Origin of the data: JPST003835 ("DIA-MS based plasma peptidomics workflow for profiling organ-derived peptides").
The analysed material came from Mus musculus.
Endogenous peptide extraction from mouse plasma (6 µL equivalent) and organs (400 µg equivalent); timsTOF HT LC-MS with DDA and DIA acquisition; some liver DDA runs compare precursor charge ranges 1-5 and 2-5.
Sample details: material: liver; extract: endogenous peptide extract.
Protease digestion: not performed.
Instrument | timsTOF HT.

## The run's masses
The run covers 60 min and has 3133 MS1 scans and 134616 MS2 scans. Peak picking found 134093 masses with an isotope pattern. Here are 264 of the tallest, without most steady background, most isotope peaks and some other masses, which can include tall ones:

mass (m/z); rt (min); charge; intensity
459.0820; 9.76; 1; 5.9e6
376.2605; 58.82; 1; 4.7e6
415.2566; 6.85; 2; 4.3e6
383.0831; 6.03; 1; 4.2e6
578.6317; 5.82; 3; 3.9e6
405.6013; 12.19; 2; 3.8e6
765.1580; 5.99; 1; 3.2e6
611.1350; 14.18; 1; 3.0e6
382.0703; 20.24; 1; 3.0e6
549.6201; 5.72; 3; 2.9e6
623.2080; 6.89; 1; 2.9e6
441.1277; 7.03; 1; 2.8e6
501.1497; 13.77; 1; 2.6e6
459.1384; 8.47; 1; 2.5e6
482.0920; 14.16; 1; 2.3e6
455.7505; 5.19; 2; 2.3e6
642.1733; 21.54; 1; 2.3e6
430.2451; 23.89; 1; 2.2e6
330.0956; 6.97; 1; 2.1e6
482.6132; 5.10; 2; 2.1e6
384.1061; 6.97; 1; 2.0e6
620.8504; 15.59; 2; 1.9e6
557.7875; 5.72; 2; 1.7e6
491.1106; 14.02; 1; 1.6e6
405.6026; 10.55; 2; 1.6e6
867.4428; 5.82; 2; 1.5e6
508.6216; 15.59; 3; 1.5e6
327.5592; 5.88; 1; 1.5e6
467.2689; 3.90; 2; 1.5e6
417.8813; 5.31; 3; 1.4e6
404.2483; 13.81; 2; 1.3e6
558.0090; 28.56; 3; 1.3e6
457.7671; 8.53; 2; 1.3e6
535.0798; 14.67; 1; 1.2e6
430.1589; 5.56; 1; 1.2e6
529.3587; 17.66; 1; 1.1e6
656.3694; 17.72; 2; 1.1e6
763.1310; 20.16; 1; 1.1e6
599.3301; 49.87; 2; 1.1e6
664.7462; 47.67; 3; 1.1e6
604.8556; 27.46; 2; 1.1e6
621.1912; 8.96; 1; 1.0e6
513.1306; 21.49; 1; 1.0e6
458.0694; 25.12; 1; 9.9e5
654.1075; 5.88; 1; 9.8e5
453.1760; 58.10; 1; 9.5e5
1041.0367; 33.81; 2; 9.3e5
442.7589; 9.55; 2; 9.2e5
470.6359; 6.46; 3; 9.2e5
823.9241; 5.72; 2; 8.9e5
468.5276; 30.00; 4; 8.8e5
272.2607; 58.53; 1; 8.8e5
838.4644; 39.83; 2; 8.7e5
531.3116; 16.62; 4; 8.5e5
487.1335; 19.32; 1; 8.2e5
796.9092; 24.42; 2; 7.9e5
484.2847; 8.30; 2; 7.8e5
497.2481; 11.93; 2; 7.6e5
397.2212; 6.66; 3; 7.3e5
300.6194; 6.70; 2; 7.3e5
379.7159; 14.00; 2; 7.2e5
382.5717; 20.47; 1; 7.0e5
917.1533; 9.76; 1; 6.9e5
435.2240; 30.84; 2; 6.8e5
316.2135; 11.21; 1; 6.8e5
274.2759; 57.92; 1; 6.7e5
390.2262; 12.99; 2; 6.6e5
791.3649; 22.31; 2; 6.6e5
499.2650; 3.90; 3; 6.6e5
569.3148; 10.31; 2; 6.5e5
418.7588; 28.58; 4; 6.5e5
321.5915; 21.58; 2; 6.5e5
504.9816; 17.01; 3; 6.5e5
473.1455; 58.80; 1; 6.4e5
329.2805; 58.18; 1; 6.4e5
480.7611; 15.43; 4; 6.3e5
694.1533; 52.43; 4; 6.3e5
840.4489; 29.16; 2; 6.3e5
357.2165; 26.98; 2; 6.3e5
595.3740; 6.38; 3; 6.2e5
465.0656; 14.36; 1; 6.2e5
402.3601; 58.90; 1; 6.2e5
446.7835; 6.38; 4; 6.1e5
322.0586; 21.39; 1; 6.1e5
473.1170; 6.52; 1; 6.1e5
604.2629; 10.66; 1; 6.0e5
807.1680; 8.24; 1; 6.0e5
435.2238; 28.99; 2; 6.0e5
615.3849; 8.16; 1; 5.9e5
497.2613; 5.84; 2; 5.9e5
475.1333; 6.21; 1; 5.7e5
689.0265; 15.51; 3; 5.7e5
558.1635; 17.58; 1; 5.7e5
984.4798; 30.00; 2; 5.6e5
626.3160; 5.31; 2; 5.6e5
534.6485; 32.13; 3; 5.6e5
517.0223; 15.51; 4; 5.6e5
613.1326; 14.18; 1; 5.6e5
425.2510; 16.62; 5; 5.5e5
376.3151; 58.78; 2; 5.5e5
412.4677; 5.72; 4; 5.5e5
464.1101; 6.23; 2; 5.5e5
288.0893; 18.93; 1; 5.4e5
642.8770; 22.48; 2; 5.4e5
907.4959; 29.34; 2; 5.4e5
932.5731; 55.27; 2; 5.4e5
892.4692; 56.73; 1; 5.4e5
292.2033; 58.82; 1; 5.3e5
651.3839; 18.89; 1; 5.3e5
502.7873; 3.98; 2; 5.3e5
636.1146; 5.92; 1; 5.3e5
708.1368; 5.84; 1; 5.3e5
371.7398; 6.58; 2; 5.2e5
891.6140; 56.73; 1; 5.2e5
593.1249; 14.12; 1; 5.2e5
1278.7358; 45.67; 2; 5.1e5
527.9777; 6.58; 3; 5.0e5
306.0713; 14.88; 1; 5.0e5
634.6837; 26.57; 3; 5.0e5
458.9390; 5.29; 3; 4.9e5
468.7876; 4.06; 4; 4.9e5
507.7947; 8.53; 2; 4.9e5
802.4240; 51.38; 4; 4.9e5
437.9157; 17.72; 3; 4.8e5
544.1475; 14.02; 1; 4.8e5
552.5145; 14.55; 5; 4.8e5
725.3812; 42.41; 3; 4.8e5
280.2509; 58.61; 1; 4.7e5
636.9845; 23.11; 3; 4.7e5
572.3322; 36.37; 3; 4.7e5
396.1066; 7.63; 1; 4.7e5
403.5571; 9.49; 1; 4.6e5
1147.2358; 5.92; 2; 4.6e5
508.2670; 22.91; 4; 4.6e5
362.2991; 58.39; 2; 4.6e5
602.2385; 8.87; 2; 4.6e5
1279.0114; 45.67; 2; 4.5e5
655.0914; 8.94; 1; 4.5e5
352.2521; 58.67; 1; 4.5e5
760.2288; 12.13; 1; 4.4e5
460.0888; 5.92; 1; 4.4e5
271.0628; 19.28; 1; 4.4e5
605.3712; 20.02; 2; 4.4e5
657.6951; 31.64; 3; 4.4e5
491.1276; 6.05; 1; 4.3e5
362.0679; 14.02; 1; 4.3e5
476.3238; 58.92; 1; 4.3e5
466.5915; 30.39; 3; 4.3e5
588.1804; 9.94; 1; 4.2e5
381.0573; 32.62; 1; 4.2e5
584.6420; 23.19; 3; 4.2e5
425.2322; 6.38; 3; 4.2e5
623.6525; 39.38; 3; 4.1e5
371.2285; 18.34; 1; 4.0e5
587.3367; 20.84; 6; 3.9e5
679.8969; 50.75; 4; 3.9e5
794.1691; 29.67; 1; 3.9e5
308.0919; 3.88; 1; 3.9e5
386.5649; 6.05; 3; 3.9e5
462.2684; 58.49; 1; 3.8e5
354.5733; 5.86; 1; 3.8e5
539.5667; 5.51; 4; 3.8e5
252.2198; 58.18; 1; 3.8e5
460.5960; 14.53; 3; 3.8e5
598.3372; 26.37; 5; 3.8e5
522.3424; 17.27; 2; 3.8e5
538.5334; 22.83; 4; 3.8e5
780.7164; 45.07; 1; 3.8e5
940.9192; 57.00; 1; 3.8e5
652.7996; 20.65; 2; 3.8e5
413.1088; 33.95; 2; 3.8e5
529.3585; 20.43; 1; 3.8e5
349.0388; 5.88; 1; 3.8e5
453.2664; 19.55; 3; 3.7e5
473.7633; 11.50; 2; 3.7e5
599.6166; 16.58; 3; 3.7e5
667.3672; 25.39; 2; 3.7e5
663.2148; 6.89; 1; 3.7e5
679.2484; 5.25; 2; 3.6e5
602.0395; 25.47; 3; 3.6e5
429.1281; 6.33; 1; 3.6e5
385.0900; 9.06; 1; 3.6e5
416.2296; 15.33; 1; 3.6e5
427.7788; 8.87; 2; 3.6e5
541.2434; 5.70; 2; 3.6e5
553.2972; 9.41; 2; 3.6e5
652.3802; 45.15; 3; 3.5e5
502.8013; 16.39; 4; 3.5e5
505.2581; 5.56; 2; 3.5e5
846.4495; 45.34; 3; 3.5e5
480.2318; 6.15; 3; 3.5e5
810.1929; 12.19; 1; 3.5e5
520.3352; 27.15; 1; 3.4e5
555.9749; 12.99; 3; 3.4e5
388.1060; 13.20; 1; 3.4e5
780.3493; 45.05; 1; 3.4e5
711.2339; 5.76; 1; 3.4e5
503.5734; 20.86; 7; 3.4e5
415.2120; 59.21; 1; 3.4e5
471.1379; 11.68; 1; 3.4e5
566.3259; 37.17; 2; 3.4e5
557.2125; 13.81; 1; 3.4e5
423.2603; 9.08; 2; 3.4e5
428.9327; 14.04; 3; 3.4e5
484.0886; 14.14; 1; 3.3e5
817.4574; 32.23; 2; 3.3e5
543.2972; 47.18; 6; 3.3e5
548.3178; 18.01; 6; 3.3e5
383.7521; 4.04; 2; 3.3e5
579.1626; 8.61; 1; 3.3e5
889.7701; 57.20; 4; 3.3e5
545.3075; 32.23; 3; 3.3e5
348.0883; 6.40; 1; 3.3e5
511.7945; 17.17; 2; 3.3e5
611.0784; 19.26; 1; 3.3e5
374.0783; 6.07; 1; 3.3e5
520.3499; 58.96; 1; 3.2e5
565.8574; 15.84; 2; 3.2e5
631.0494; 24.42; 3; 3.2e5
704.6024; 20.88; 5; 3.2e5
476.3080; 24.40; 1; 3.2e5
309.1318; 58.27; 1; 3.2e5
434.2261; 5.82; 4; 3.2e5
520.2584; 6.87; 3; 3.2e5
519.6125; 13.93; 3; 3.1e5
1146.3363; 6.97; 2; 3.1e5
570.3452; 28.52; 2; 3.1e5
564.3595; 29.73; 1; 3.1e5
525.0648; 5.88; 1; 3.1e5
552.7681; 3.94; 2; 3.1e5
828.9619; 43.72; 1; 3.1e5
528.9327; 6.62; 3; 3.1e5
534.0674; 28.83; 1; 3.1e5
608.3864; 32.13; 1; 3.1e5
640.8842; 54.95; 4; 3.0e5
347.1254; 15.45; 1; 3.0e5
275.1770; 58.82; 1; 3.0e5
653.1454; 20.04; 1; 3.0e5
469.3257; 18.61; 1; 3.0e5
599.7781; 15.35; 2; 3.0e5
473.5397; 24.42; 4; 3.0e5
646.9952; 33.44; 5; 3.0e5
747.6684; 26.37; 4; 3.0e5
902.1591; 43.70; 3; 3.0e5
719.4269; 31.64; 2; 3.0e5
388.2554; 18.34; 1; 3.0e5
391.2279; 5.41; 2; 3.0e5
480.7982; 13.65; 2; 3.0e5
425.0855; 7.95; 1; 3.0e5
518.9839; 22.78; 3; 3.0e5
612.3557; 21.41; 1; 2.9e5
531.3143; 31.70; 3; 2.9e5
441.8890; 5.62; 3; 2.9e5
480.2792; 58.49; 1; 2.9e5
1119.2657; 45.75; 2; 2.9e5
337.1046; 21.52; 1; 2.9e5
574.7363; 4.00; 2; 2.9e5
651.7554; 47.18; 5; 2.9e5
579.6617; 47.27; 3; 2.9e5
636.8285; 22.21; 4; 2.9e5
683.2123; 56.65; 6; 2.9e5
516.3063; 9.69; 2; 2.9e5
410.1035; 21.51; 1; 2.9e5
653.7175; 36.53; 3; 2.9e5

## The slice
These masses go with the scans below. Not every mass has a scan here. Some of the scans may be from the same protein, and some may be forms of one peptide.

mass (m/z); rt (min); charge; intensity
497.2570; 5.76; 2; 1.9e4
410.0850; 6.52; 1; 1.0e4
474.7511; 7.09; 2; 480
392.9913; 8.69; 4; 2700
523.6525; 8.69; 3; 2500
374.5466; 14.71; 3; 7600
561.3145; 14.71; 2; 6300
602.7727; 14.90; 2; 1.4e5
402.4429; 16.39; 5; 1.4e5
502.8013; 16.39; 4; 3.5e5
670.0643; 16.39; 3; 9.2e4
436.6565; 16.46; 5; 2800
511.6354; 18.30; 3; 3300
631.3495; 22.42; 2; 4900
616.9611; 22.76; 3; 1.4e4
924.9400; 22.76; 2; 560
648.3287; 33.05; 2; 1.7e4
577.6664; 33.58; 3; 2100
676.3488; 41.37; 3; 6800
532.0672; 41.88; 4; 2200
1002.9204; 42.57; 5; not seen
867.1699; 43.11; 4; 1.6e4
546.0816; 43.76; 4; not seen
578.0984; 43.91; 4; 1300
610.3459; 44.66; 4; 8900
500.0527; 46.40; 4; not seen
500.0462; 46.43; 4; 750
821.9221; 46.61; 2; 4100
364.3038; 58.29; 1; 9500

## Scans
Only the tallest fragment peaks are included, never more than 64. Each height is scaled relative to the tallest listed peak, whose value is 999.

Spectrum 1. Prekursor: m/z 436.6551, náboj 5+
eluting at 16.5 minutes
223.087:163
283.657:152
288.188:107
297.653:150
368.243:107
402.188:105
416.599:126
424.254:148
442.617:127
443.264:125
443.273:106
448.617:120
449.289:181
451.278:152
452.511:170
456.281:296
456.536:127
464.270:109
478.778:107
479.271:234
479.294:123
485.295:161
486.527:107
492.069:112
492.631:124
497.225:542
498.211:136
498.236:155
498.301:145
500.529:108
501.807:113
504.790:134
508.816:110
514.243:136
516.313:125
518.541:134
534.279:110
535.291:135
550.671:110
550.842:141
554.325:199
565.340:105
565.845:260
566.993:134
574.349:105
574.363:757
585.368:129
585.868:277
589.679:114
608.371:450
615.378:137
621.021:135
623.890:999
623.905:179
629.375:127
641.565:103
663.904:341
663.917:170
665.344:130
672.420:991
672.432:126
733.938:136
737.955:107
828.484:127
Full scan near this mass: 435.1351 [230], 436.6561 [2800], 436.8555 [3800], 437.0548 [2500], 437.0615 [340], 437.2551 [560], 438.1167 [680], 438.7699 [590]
Explained peaks: y10(2+) (574.36), y11(2+) +V (623.89), y12(2+) +P (672.42), y12(3+) (448.62), b4 (514.24), y10-NH3(2+) (565.85), y11-NH3(2+) (615.38), y12-NH3(2+) (663.90), b4-NH3 (497.23), int RPPQ (479.27)
Sequences that fit: {"GNWRPPQPVKGRVVRASFK": 0.60, "anything else": 0.40}
Protein: Carbonic anhydrase 3 (Ca3, P16015), if the peptide is right

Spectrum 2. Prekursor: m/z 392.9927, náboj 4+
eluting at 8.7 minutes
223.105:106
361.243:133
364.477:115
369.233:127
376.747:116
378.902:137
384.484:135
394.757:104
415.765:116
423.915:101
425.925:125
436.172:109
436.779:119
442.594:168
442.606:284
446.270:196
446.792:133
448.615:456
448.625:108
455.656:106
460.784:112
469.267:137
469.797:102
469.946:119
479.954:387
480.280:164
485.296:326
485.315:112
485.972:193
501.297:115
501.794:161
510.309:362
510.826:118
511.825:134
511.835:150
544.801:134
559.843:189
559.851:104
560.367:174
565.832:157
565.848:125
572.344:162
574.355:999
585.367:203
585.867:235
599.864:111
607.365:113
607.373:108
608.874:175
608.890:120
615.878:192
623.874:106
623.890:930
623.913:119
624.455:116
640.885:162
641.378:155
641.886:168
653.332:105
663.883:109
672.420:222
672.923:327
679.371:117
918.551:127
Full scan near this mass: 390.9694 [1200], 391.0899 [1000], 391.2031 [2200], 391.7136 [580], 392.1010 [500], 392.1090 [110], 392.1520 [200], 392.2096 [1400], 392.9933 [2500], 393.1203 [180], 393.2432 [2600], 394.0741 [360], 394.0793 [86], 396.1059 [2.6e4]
Explained peaks: y9(2+) (510.31), y10(2+) +K (574.36), y11(2+) +V (623.89), y12(2+) +P (672.42), y12(3+) (448.62), b12(3+) (425.93), y9-H2O(2+) (501.30), y9-NH3(2+) (501.79), y10-NH3(2+) (565.85), b11-H2O(2+) (585.87), y12(2+) iso1 (672.92)
Sequences that fit: {"PQPVKGRVVRASFK": 0.90}
Protein: Carbonic anhydrase 3 (Ca3, P16015)

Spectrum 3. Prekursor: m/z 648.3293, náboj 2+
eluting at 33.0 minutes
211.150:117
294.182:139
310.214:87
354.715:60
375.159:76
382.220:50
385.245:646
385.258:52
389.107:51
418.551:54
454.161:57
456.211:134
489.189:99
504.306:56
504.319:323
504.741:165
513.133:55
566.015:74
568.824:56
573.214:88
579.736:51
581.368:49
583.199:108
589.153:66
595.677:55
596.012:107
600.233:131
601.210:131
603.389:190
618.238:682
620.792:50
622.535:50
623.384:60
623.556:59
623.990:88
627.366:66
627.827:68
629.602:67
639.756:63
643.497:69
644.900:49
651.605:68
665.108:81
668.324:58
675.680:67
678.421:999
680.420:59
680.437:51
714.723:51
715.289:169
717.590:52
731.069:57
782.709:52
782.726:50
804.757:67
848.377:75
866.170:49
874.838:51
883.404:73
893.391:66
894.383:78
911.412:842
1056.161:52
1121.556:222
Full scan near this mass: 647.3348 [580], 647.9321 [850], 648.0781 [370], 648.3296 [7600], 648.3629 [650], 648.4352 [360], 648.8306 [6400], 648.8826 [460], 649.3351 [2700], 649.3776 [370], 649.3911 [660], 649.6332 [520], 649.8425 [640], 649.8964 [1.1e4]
Explained peaks: y4 (385.25), y6 +PV (581.37), y7 +P (678.42), b6 (618.24), b7 +P (715.29), b9 +PV (911.41), b11 +PL (1121.56), b6-H2O (600.23), b6-NH3 (601.21), b9-NH3 (894.38), int PPV (294.18), int VPL (310.21), int PPVPL (504.32), int PPVPLV (603.39)
Sequences that fit: {"SSAENEPPVPLVG": 0.90}
Protein: Carbonic anhydrase 3 (Ca3, P16015)

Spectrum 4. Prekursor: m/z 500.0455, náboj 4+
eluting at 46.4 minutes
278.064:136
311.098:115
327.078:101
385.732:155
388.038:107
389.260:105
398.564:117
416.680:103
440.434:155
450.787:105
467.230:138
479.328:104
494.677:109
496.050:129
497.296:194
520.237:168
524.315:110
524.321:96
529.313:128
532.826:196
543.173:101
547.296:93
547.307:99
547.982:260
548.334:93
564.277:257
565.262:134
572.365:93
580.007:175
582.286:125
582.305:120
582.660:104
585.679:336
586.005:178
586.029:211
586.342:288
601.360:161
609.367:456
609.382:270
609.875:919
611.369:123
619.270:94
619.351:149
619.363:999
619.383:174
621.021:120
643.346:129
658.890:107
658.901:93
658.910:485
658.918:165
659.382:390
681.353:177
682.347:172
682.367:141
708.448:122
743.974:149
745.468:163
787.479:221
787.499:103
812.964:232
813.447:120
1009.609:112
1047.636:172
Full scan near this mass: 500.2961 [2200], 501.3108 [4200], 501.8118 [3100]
Explained peaks: y6 (659.38), y7 +K (787.48), y8(2+) +L (450.79), y9 +F (1047.64), y9(2+) (524.32), y11(2+) +GI (609.37), y12(2+) +V (658.91), y13(2+) +V (708.45), b6 (582.29), b7 +V (681.35), y7-NH3(2+) (385.73), b6-H2O (564.28), b6-NH3 (565.26)
Sequences that fit: {"QPDGIAVVGIFLKIGREKG": 0.90}
Protein: Carbonic anhydrase 3 (Ca3, P16015)

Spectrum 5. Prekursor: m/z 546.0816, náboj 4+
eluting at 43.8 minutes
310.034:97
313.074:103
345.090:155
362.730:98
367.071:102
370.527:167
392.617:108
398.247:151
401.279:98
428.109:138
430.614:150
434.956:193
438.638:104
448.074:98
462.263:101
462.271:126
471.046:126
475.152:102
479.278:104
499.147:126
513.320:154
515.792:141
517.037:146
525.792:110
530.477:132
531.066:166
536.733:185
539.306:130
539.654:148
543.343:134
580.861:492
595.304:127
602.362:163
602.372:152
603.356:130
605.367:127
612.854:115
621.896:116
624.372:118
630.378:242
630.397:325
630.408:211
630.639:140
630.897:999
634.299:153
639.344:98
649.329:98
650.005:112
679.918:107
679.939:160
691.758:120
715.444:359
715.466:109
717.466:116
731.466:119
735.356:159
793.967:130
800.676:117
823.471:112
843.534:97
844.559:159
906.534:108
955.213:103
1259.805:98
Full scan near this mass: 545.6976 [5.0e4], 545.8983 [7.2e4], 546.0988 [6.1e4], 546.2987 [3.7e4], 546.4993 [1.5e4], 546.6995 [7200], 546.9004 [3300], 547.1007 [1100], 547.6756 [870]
Explained peaks: y5 (602.36), y7 +LK (843.53), y10(2+) +GIF (580.86), y11 +V (1259.81), y11(2+) (630.40), y12(2+) +V (679.94), y13(2+) +A (715.44), y17(2+) (906.53), b6 (639.34), b8 +IA (823.47), y9-H2O(2+) (543.34)
Sequences that fit: {"LKQPDGIAVVGIFLKIGREK": 0.90}
Protein: Carbonic anhydrase 3 (Ca3, P16015)

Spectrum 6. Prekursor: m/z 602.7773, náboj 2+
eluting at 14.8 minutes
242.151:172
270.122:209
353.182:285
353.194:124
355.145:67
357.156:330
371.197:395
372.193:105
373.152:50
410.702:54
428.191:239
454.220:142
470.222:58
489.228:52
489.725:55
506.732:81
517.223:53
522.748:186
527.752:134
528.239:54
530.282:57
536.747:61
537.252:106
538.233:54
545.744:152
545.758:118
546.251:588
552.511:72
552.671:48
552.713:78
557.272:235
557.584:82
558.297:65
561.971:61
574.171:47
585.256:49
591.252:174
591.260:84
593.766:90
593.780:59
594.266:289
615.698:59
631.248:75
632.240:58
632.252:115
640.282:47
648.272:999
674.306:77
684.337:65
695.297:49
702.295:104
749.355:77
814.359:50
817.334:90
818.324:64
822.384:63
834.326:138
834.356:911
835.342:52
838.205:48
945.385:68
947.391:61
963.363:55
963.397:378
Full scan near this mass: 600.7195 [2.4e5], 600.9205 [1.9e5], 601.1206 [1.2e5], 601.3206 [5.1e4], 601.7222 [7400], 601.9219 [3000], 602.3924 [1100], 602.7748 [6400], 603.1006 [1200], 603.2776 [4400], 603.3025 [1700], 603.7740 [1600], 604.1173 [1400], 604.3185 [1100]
Explained peaks: y2 +HN (270.12), y3 +S (357.16), y4 +A (428.19), y5 +Y (591.25), y6 +G (648.27), y7 +W (834.36), y8 +E (963.40), y9(2+) +K (546.25), b2 +[Acetyl]-AK (242.15), b3 +E (371.20), b4 +W (557.27), b9(2+) (536.75), y6-NH3 (631.25), y7-NH3 (817.33), y8-H2O (945.39), y9-H2O(2+) (537.25), b3-H2O (353.18), b9-NH3(2+) (528.24), p-H2O(2+) (593.77), p-NH3(2+) (594.27), int EWG (373.15)
Sequences that fit: {"[Acetyl]-AKEWGYASHN": 0.99}
Protein: Carbonic anhydrase 3 (Ca3, P16015)

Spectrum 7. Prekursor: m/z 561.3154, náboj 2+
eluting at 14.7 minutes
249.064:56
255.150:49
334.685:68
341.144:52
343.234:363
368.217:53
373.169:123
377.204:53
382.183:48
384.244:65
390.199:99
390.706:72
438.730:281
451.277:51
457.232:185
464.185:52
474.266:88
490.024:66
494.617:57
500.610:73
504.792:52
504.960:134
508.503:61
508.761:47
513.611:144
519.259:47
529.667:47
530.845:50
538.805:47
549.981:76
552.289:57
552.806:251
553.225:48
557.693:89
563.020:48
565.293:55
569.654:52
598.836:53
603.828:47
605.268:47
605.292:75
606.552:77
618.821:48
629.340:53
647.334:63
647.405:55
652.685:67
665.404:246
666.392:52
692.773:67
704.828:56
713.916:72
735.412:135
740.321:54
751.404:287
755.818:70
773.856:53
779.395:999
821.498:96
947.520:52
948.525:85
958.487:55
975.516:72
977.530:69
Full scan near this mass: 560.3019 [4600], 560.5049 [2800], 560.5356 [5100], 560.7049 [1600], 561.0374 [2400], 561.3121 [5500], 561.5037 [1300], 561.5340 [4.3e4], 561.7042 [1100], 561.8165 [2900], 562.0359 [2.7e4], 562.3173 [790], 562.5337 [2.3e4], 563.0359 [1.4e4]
Explained peaks: y3 +PVK (343.23), y6 +PPQ (665.40), y7 +R (821.50), b3 +NWR (457.23), b6 +PPQ (779.40), b6(2+) (390.20), b7(2+) +P (438.73), b8 +V (975.52), b8-NH3 (958.49), a6 (751.40), a8 (947.52), p-NH3(2+) (552.81)
Sequences that fit: {"NWRPPQPVK": 0.98}
Protein: Carbonic anhydrase 3 (Ca3, P16015)

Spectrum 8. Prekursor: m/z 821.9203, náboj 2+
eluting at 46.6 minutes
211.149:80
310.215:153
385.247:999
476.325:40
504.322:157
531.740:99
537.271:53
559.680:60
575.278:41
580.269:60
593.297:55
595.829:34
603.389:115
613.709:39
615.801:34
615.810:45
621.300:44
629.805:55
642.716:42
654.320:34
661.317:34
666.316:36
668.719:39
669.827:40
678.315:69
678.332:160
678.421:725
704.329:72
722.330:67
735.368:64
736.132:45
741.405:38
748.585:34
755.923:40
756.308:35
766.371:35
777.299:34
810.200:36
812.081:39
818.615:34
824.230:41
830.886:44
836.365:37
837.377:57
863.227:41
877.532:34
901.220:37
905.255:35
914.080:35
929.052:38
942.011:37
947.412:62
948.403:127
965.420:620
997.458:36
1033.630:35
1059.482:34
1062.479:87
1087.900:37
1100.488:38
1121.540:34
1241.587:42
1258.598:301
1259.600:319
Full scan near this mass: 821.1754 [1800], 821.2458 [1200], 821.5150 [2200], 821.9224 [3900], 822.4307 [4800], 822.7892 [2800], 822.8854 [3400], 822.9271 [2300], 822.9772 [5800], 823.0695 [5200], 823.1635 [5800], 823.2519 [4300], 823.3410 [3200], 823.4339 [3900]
Compared with scan 3, this peptide measures about 347.18 Da heavier. Recurring here: that scan's y4 and y7. Shifted by that mass: that scan's b6 to 965.42 (b9 here), b7 to 1062.48 (b10 here), b9 to 1258.60 (b12 here).
Explained peaks: y4 (385.25), y7 +PPV (678.42), b6 (593.30), b7 +E (722.33), b8 +N (836.37), b9 +E (965.42), b10 +P (1062.48), b12 +PV (1258.60), b6-H2O (575.28), b7-H2O (704.33), b9-H2O (947.41), b9-NH3 (948.40), b12-NH3 (1241.59), int VPL (310.22), int PPVPL (504.32), int PPVPLV (603.39), b12 iso1 (1259.60)
Sequences that fit: {"SLFSSAENEPPVPLVG": 0.90}
Protein: Carbonic anhydrase 3 (Ca3, P16015)

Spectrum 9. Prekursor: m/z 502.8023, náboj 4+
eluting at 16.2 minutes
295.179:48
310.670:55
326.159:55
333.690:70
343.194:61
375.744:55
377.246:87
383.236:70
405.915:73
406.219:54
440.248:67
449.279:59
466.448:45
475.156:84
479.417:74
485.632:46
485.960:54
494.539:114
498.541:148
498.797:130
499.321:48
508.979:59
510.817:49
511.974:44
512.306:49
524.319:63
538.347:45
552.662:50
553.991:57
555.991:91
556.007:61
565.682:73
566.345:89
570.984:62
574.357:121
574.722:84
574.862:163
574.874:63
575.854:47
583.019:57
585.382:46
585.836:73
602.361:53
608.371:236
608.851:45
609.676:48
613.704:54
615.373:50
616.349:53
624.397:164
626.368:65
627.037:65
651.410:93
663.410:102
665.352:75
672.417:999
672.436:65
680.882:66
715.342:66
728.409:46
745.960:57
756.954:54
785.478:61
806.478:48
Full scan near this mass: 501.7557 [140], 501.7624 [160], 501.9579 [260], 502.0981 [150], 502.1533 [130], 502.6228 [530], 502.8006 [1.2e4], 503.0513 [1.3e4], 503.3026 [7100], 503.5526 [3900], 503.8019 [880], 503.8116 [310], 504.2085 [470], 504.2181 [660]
Explained peaks: y7 (806.48), y10(2+) +KGR (574.36), y10(3+) (383.24), y12(2+) +PV (672.42), y15(3+) +PPQ (556.01), b2 +WR (343.19), b3 +P (440.25), b5 +PQ (665.35), y11-NH3(2+) (615.37), y12-H2O(2+) (663.41), b2-NH3 (326.16), p-NH3(4+) (498.54), int PVKGR (538.35), p-NH3(4+) iso1 (498.80), y10(2+) iso1 (574.86)
Sequences that fit: {"WRPPQPVKGRVVRASFK": 0.90}
Protein: Carbonic anhydrase 3 (Ca3, P16015)

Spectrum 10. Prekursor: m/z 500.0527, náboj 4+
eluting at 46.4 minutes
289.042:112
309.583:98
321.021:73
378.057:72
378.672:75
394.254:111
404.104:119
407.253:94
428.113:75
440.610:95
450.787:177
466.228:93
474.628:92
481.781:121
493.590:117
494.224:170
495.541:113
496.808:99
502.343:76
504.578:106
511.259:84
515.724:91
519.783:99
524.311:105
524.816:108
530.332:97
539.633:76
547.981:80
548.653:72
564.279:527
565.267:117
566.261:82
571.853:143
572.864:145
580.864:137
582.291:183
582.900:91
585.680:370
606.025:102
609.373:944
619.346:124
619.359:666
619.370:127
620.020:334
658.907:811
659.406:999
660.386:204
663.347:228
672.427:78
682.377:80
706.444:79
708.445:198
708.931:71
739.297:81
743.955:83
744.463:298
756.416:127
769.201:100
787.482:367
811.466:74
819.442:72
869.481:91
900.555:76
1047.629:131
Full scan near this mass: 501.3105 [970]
The same precursor as scan 4 and at about the same time. Recurring here: that scan's b6, y7, y8(2+), y9, y9(2+), y11(2+), y12(2+) and y13(2+).
Explained peaks: y7 (787.48), y8 +L (900.56), y8(2+) (450.79), y9 +F (1047.63), y9(2+) (524.31), y10(2+) +I (580.86), y11(2+) +G (609.37), y12(2+) +V (658.91), y13(2+) +V (708.45), y14(2+) +A (743.96), b5 (511.26), b6 +A (582.29), y10-H2O(2+) (571.85), b5-NH3 (494.22), b6-H2O (564.28), b6-NH3 (565.27), b7-H2O (663.35), b9-H2O (819.44), p-H2O(4+) (495.54), int IFLK (502.34), y9(2+) iso1 (524.82), y12(2+) iso1 (659.41)
Sequences that fit: {"QPDGIAVVGIFLKIGREKG": 0.90}
Protein: Carbonic anhydrase 3 (Ca3, P16015)

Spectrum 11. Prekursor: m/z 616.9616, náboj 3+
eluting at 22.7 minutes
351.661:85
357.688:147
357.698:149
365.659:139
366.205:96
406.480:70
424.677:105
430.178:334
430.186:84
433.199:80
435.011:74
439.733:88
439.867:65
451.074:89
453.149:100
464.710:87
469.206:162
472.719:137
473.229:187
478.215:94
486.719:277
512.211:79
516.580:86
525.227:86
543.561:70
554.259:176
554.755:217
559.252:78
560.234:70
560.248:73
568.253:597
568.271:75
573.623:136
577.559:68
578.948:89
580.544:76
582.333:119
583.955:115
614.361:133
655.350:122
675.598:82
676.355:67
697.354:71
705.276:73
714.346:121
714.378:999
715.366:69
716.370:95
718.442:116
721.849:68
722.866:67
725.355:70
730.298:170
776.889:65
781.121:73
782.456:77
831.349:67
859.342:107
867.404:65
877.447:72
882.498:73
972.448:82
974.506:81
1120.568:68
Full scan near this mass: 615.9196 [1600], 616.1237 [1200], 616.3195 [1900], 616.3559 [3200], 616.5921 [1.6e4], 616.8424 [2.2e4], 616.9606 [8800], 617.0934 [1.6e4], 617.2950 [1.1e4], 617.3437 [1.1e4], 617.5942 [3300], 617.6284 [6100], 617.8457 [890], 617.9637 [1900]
Explained peaks: y4 (433.20), y7 +PIA (714.38), y7(2+) (357.69), y8 +Y (877.45), y12(2+) (721.85), b6 (730.30), b6(2+) (365.66), b7 +E (859.34), b7(2+) (430.18), b8 +L (972.45), b8(2+) (486.72), b9(2+) +Y (568.25), y7-NH3 (697.35), b9-H2O(2+) (559.25), a7 (831.35)
Sequences that fit: {"GPDHWHELYPIAKGDN": 0.90}
Protein: Carbonic anhydrase 3 (Ca3, P16015)

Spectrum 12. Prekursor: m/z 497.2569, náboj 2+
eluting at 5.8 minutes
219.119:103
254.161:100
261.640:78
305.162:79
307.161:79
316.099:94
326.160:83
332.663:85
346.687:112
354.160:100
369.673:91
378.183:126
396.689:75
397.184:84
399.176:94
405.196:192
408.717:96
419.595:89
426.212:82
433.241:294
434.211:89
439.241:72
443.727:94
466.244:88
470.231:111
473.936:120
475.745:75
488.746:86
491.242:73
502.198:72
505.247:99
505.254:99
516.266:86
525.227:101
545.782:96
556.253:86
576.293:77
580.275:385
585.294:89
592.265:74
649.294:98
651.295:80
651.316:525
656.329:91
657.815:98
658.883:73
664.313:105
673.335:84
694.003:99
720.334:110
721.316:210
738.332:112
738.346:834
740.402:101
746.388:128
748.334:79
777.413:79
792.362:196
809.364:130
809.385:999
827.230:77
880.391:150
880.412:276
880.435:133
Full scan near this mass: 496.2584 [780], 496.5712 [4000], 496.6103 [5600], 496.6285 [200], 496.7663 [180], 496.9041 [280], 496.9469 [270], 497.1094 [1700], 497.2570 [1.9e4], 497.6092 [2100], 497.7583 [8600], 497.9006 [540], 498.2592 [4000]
Explained peaks: y4 (433.24), y5 +M[Oxidation] (580.28), y6 +A (651.32), y6(2+) (326.16), y7 +S (738.35), y7(2+) (369.67), y8 +A (809.39), y8(2+) (405.20), y9 +A (880.41), y7-H2O (720.33), y7-NH3 (721.32), y8-NH3 (792.36), y8-NH3(2+) (396.69), b9-H2O(2+) (443.73), p-NH3(2+) (488.75), int SAM[Oxidation]K (434.21)
Sequences that fit: {"LAASAM[Oxidation]KSQA": 0.99}
Protein: HIG1 domain family member 2A (Higd2a, Q9CQJ1)

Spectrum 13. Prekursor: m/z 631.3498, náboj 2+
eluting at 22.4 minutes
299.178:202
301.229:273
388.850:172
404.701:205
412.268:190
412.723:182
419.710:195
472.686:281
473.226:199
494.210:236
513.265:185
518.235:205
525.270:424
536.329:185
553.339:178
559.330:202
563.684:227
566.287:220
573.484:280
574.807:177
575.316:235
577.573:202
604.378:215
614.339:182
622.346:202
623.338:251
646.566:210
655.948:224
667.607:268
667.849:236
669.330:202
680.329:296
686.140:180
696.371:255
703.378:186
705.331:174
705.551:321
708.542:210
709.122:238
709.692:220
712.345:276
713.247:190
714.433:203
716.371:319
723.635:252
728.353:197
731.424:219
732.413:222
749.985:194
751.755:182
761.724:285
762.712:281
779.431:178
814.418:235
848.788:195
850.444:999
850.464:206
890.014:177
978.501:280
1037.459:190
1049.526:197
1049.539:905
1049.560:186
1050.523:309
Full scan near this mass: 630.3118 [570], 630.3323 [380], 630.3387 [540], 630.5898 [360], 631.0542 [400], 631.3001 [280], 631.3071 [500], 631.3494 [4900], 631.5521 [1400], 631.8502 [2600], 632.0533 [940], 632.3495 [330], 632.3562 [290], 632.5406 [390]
Explained peaks: y5 (575.32), y6 +Q (703.38), y7 +F (850.44), y8 +Q (978.50), y9 +A (1049.54), y9(2+) (525.27), y10(2+) +V (574.81), b5 (559.33), p-H2O(2+) (622.35), int QFQN (518.24)
Sequences that fit: {"LVAQFQNNSKL": 0.99}
Protein: Malonyl-CoA decarboxylase, mitochondrial (Mlycd, Q99J39)

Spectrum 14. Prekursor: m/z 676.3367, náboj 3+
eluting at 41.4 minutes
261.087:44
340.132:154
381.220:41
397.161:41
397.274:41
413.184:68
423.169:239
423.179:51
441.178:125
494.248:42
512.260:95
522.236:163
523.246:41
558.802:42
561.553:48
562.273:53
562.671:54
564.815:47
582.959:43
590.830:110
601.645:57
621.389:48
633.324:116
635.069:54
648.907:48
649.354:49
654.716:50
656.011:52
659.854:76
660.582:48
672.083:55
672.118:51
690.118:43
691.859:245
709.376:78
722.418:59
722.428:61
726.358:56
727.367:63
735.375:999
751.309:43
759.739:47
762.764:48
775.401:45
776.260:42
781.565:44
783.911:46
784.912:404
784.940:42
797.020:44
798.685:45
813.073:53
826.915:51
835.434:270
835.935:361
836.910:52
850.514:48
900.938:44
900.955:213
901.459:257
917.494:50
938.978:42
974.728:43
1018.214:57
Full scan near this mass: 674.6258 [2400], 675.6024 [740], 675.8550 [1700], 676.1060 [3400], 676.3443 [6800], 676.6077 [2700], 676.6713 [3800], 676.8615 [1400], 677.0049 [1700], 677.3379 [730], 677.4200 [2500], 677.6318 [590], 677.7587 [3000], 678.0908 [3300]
Explained peaks: y6 (722.42), y7 +K (850.51), y10(2+) +QMA (590.83), y12(2+) +SD (691.86), y13(2+) +S (735.38), y14(2+) +V (784.91), y15(2+) +T (835.43), y16(2+) +M (900.96), y17(3+) +P (633.32), y15-NH3(2+) (826.92), b3-H2O (340.13), b4-H2O (441.18), y15(2+) iso1 (835.94), y16(2+) iso1 (901.46)
Sequences that fit: {"EPMTVSSDQMAKLRSLFS": 0.90}
Protein: Carbonic anhydrase 3 (Ca3, P16015)

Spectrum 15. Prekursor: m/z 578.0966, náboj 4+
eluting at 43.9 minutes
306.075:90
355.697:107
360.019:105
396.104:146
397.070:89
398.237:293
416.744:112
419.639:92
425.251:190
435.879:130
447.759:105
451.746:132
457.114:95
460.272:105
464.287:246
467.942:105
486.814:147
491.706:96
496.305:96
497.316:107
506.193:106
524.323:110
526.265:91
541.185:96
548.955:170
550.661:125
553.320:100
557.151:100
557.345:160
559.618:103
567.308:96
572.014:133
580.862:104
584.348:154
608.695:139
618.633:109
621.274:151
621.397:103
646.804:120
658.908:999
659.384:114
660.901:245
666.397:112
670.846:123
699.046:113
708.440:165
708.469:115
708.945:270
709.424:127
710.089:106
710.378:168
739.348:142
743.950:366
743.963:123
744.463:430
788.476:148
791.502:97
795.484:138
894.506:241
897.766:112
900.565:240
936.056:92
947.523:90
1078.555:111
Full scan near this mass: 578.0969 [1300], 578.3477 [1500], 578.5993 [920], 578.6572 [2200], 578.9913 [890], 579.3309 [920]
Compared with scan 10, this peptide measures about 312.18 Da heavier. Shared peaks include scan 10's y8, y9(2+), y10(2+), y12(2+), y13(2+) and y14(2+).
Explained peaks: y6 (659.38), y8 +LK (900.57), y9(2+) +F (524.32), y10(2+) +I (580.86), y12(2+) +VG (658.91), y13(2+) +V (708.44), y14(2+) +A (743.96), y14(3+) (496.31), y19(3+) (666.40), b7 (710.38), b7(2+) (355.70), b9 +IA (894.51), b9(2+) (447.76), y15-H2O(2+) (791.50), y13(2+) iso1 (708.95)
Sequences that fit: {"ALKQPDGIAVVGIFLKIGREKG": 0.90}
Protein: Carbonic anhydrase 3 (Ca3, P16015)

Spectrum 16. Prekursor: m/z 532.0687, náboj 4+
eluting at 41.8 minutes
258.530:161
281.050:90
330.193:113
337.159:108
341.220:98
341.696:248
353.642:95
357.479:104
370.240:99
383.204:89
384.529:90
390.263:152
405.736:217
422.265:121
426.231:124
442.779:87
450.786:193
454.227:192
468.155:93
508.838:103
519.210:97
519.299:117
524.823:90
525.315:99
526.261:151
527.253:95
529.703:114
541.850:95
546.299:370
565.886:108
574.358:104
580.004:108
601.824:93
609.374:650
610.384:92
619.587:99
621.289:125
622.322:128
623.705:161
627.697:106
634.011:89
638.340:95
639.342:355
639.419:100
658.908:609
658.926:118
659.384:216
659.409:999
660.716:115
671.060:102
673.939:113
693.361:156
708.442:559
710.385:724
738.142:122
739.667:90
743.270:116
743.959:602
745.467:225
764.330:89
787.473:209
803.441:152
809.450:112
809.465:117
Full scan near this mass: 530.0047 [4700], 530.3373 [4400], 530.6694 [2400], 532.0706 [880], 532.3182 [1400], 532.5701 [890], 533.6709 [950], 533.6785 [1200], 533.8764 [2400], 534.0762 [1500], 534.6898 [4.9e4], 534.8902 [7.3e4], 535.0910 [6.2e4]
Against scan 10, the neutral mass is about 128.06 Da heavier. The peaks in common include scan 10's y7, y8(2+), y11(2+), y12(2+), y13(2+) and y14(2+).
Explained peaks: y5 (546.30), y6 +I (659.38), y6(2+) (330.19), y7 +K (787.47), y8(2+) +L (450.79), y11(2+) +GIF (609.37), y12(2+) +V (658.91), y13(2+) +V (708.44), y14(2+) +A (743.96), y18(3+) (623.71), b5 (526.26), b6 +I (639.34), b7 +A (710.39), b8 +V (809.45), b6-NH3 (622.32), b7-NH3 (693.36), int GIAV (341.22), int PDGIA (454.23)
Sequences that fit: {"KQPDGIAVVGIFLKIGREKG": 0.99}
Protein: Carbonic anhydrase 3 (Ca3, P16015)

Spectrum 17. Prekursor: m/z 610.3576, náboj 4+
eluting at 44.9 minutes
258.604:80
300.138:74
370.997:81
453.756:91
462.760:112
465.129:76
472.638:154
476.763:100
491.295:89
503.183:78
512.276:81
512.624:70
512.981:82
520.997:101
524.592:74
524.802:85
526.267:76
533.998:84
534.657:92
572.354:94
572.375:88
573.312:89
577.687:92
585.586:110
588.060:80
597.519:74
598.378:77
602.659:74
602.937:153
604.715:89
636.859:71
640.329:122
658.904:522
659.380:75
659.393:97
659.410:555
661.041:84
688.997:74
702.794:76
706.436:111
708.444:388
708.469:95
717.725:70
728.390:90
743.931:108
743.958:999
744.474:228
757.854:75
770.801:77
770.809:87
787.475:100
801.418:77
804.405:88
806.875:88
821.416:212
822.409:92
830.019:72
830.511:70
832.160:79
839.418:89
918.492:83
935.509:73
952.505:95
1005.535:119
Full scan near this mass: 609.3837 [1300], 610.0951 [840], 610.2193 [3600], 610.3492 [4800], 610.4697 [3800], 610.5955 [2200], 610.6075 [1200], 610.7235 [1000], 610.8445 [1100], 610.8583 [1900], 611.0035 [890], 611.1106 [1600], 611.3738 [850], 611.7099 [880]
Compared with scan 15, the neutral mass is about 129.04 Da heavier. Recurring here: scan 15's y6, y12(2+), y13(2+) and y14(2+). Moved by the same mass, divided by the ion's charge: scan 15's b7 to 839.42 (b8 here), b9(2+) to 512.28 (b10(2+) here).
Explained peaks: y6 (659.38), y7 +K (787.48), y12(2+) (658.90), y13(2+) +V (708.44), y14(2+) +A (743.96), y15(3+) +I (534.00), b8 (839.42), b9 +I (952.51), b9(2+) (476.76), b10(2+) +A (512.28), y10-NH3(2+) (572.35), b8-H2O (821.42), b8-NH3 (822.41), b10-H2O (1005.54), y12(2+) iso1 (659.41)
Sequences that fit: {"EALKQPDGIAVVGIFLKIGREKG": 0.90}
Protein: Carbonic anhydrase 3 (Ca3, P16015)

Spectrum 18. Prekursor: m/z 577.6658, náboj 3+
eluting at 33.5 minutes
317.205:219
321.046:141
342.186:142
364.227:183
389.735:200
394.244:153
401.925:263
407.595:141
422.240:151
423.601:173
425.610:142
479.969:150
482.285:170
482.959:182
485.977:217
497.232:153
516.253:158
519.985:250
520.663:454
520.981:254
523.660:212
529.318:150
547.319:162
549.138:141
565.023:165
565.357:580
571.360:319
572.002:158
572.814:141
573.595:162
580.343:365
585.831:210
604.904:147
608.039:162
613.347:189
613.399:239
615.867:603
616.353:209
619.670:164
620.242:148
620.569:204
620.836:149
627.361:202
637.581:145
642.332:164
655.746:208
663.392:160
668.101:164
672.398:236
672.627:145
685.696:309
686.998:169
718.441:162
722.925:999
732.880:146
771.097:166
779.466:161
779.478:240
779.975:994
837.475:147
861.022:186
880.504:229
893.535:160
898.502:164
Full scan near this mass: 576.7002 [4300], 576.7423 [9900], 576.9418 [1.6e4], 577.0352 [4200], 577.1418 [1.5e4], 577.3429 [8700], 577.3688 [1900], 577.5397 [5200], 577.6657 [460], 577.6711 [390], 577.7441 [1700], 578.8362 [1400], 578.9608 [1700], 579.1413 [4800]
Explained peaks: y10(2+) (580.34), y11(2+) +A (615.87), y12(2+) +L (672.40), y13(2+) +T (722.93), y13(3+) (482.29), y14(2+) +L (779.47), y12-H2O(2+) (663.39)
Sequences that fit: {"[Acetyl]-MLTLASKLKRDDGLK": 0.90}
Protein: NEDD8-conjugating enzyme UBE2F (Ube2f, Q9CY34)

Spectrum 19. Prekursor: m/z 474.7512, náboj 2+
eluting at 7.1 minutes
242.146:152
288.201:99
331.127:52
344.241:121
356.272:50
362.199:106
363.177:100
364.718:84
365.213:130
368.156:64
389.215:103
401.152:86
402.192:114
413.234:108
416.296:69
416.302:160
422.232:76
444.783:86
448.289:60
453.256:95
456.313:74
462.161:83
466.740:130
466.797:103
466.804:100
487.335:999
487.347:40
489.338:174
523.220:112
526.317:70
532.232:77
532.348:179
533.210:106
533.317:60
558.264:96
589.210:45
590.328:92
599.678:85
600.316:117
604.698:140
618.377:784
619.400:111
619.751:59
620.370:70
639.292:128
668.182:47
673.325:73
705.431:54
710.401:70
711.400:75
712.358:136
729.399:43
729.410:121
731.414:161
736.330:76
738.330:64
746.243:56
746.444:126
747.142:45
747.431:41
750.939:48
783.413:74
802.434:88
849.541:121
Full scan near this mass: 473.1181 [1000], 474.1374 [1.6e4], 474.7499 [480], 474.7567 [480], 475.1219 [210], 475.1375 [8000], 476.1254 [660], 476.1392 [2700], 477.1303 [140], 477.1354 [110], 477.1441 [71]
Explained peaks: y2 +LR (288.20), y3 +K (416.30), y4 +A (487.34), y5 +M (618.38), y6 +Q (746.44), b3 +SDQ (331.13), b4 +M (462.16), b5 +A (533.21), y6-NH3 (729.41), y6-NH3(2+) (365.21), y7-H2O(2+) (422.23)
Sequences that fit: {"SDQMAKLR": 0.99}
Protein: Carbonic anhydrase 3 (Ca3, P16015)

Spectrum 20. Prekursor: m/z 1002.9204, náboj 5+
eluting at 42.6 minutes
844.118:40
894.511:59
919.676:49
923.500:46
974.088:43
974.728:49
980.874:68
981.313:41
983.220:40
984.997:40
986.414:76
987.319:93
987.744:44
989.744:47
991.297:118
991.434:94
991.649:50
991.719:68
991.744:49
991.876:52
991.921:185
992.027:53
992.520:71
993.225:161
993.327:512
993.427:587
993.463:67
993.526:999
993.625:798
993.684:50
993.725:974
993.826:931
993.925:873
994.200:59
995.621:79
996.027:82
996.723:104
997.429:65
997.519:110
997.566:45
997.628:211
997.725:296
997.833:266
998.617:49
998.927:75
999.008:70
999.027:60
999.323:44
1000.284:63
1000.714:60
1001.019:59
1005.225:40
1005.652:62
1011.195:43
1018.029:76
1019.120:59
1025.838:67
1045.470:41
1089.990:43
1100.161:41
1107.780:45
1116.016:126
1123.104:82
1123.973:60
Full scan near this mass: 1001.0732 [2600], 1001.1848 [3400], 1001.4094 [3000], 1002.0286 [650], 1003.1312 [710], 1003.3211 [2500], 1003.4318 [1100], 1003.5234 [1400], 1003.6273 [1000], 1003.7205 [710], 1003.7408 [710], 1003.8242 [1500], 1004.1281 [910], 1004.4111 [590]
Explained peaks: none made
Sequences that fit: unassigned

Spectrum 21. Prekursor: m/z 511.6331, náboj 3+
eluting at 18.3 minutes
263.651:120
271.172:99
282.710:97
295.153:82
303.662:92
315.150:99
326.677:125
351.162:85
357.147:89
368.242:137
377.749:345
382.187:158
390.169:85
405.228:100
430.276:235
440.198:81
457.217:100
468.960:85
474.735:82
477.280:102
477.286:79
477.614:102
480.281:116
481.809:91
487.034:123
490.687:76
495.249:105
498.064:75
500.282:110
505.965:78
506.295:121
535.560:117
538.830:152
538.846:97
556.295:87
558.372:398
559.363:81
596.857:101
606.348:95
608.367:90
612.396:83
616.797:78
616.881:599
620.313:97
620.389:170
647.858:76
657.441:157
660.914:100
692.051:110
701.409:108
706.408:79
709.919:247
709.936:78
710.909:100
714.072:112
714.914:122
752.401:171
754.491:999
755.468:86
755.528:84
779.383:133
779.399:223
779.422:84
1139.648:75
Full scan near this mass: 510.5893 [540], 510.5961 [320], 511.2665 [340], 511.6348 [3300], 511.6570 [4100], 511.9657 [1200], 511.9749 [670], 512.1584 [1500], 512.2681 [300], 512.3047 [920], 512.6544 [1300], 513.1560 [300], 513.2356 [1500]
Explained peaks: y4 (430.28), y5 +K (558.37), y6 +V (657.44), y7 +P (754.49), y7(2+) (377.75), y10(2+) +PPQ (538.83), y11(2+) +R (616.88), y12(2+) +W (709.92), b6 (779.40), y5-NH3(2+) (271.17), y11-NH3(2+) (608.37), y12-NH3(2+) (701.41), b3-NH3 (440.20)
Sequences that fit: {"NWRPPQPVKGRVV": 0.99}
Protein: Carbonic anhydrase 3 (Ca3, P16015)

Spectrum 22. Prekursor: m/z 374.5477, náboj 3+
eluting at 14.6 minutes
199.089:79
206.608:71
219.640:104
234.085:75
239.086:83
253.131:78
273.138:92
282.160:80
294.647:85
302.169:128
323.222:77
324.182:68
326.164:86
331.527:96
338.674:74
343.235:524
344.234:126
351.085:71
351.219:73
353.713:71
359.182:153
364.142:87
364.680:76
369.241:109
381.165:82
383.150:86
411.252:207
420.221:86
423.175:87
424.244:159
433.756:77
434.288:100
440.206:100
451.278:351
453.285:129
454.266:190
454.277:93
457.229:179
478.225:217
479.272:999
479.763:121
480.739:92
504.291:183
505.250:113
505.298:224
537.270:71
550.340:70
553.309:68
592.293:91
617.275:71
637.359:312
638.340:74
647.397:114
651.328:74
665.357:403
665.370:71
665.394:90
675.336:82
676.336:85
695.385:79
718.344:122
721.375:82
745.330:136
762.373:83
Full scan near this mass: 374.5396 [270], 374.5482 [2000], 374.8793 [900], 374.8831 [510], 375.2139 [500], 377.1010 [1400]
The same neutral mass as scan 7, in a different charge state and at about the same time. Shared peaks include that scan's b3, y3 and y6.
Explained peaks: y3 +PVK (343.24), y6 +PPQ (665.39), y7(2+) +R (411.25), y8(2+) +W (504.29), b3 +NWR (457.23), b5 +PP (651.33), y4-NH3 (454.27), b3-NH3 (440.21), b6-NH3 (762.37), a2 (273.14)
Sequences that fit: {"NWRPPQPVK": 0.99}
Protein: Carbonic anhydrase 3 (Ca3, P16015)

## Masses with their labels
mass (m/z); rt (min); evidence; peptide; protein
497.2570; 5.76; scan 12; LAASAM[Oxidation]KSQA; Higd2a
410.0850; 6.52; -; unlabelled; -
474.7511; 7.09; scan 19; SDQMAKLR; Ca3
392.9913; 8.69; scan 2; PQPVKGRVVRASFK; Ca3
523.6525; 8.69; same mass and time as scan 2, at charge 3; PQPVKGRVVRASFK; Ca3
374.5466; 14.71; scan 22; NWRPPQPVK; Ca3
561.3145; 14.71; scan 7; NWRPPQPVK; Ca3
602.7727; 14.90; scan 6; [Acetyl]-AKEWGYASHN; Ca3
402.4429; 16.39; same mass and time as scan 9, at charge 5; WRPPQPVKGRVVRASFK; Ca3
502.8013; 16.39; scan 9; WRPPQPVKGRVVRASFK; Ca3
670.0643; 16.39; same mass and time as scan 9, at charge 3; WRPPQPVKGRVVRASFK; Ca3
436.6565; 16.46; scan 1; GNWRPPQPVKGRVVRASFK (uncertain); Ca3, if the peptide is right
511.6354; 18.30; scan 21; NWRPPQPVKGRVV; Ca3
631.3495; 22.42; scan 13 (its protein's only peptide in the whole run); LVAQFQNNSKL; Mlycd (rests on one peptide)
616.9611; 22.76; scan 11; GPDHWHELYPIAKGDN; Ca3
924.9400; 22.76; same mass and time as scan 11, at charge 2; GPDHWHELYPIAKGDN; Ca3
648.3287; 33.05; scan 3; SSAENEPPVPLVG; Ca3
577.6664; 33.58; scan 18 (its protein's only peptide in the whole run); [Acetyl]-MLTLASKLKRDDGLK; Ube2f (rests on one peptide)
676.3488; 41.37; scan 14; EPMTVSSDQMAKLRSLFS; Ca3
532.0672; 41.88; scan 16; KQPDGIAVVGIFLKIGREKG; Ca3
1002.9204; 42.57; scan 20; unlabelled; -
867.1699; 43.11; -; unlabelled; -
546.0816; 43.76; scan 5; LKQPDGIAVVGIFLKIGREK; Ca3
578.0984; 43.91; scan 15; ALKQPDGIAVVGIFLKIGREKG; Ca3
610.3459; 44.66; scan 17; EALKQPDGIAVVGIFLKIGREKG; Ca3
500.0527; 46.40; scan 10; QPDGIAVVGIFLKIGREKG; Ca3
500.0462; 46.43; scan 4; QPDGIAVVGIFLKIGREKG; Ca3
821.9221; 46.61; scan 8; SLFSSAENEPPVPLVG; Ca3
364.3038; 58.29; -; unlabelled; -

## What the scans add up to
- Scans 2, 3, 4, 5, 6, 7, 8, 9, 10, 11, 14, 15, 16, 17, 19, 21 and 22: 15 peptides of Carbonic anhydrase 3 (Ca3, P16015). These scans cover residues 2-27, 132-154 and 213-260 of its 260 residues. Scan 1 may belong here too.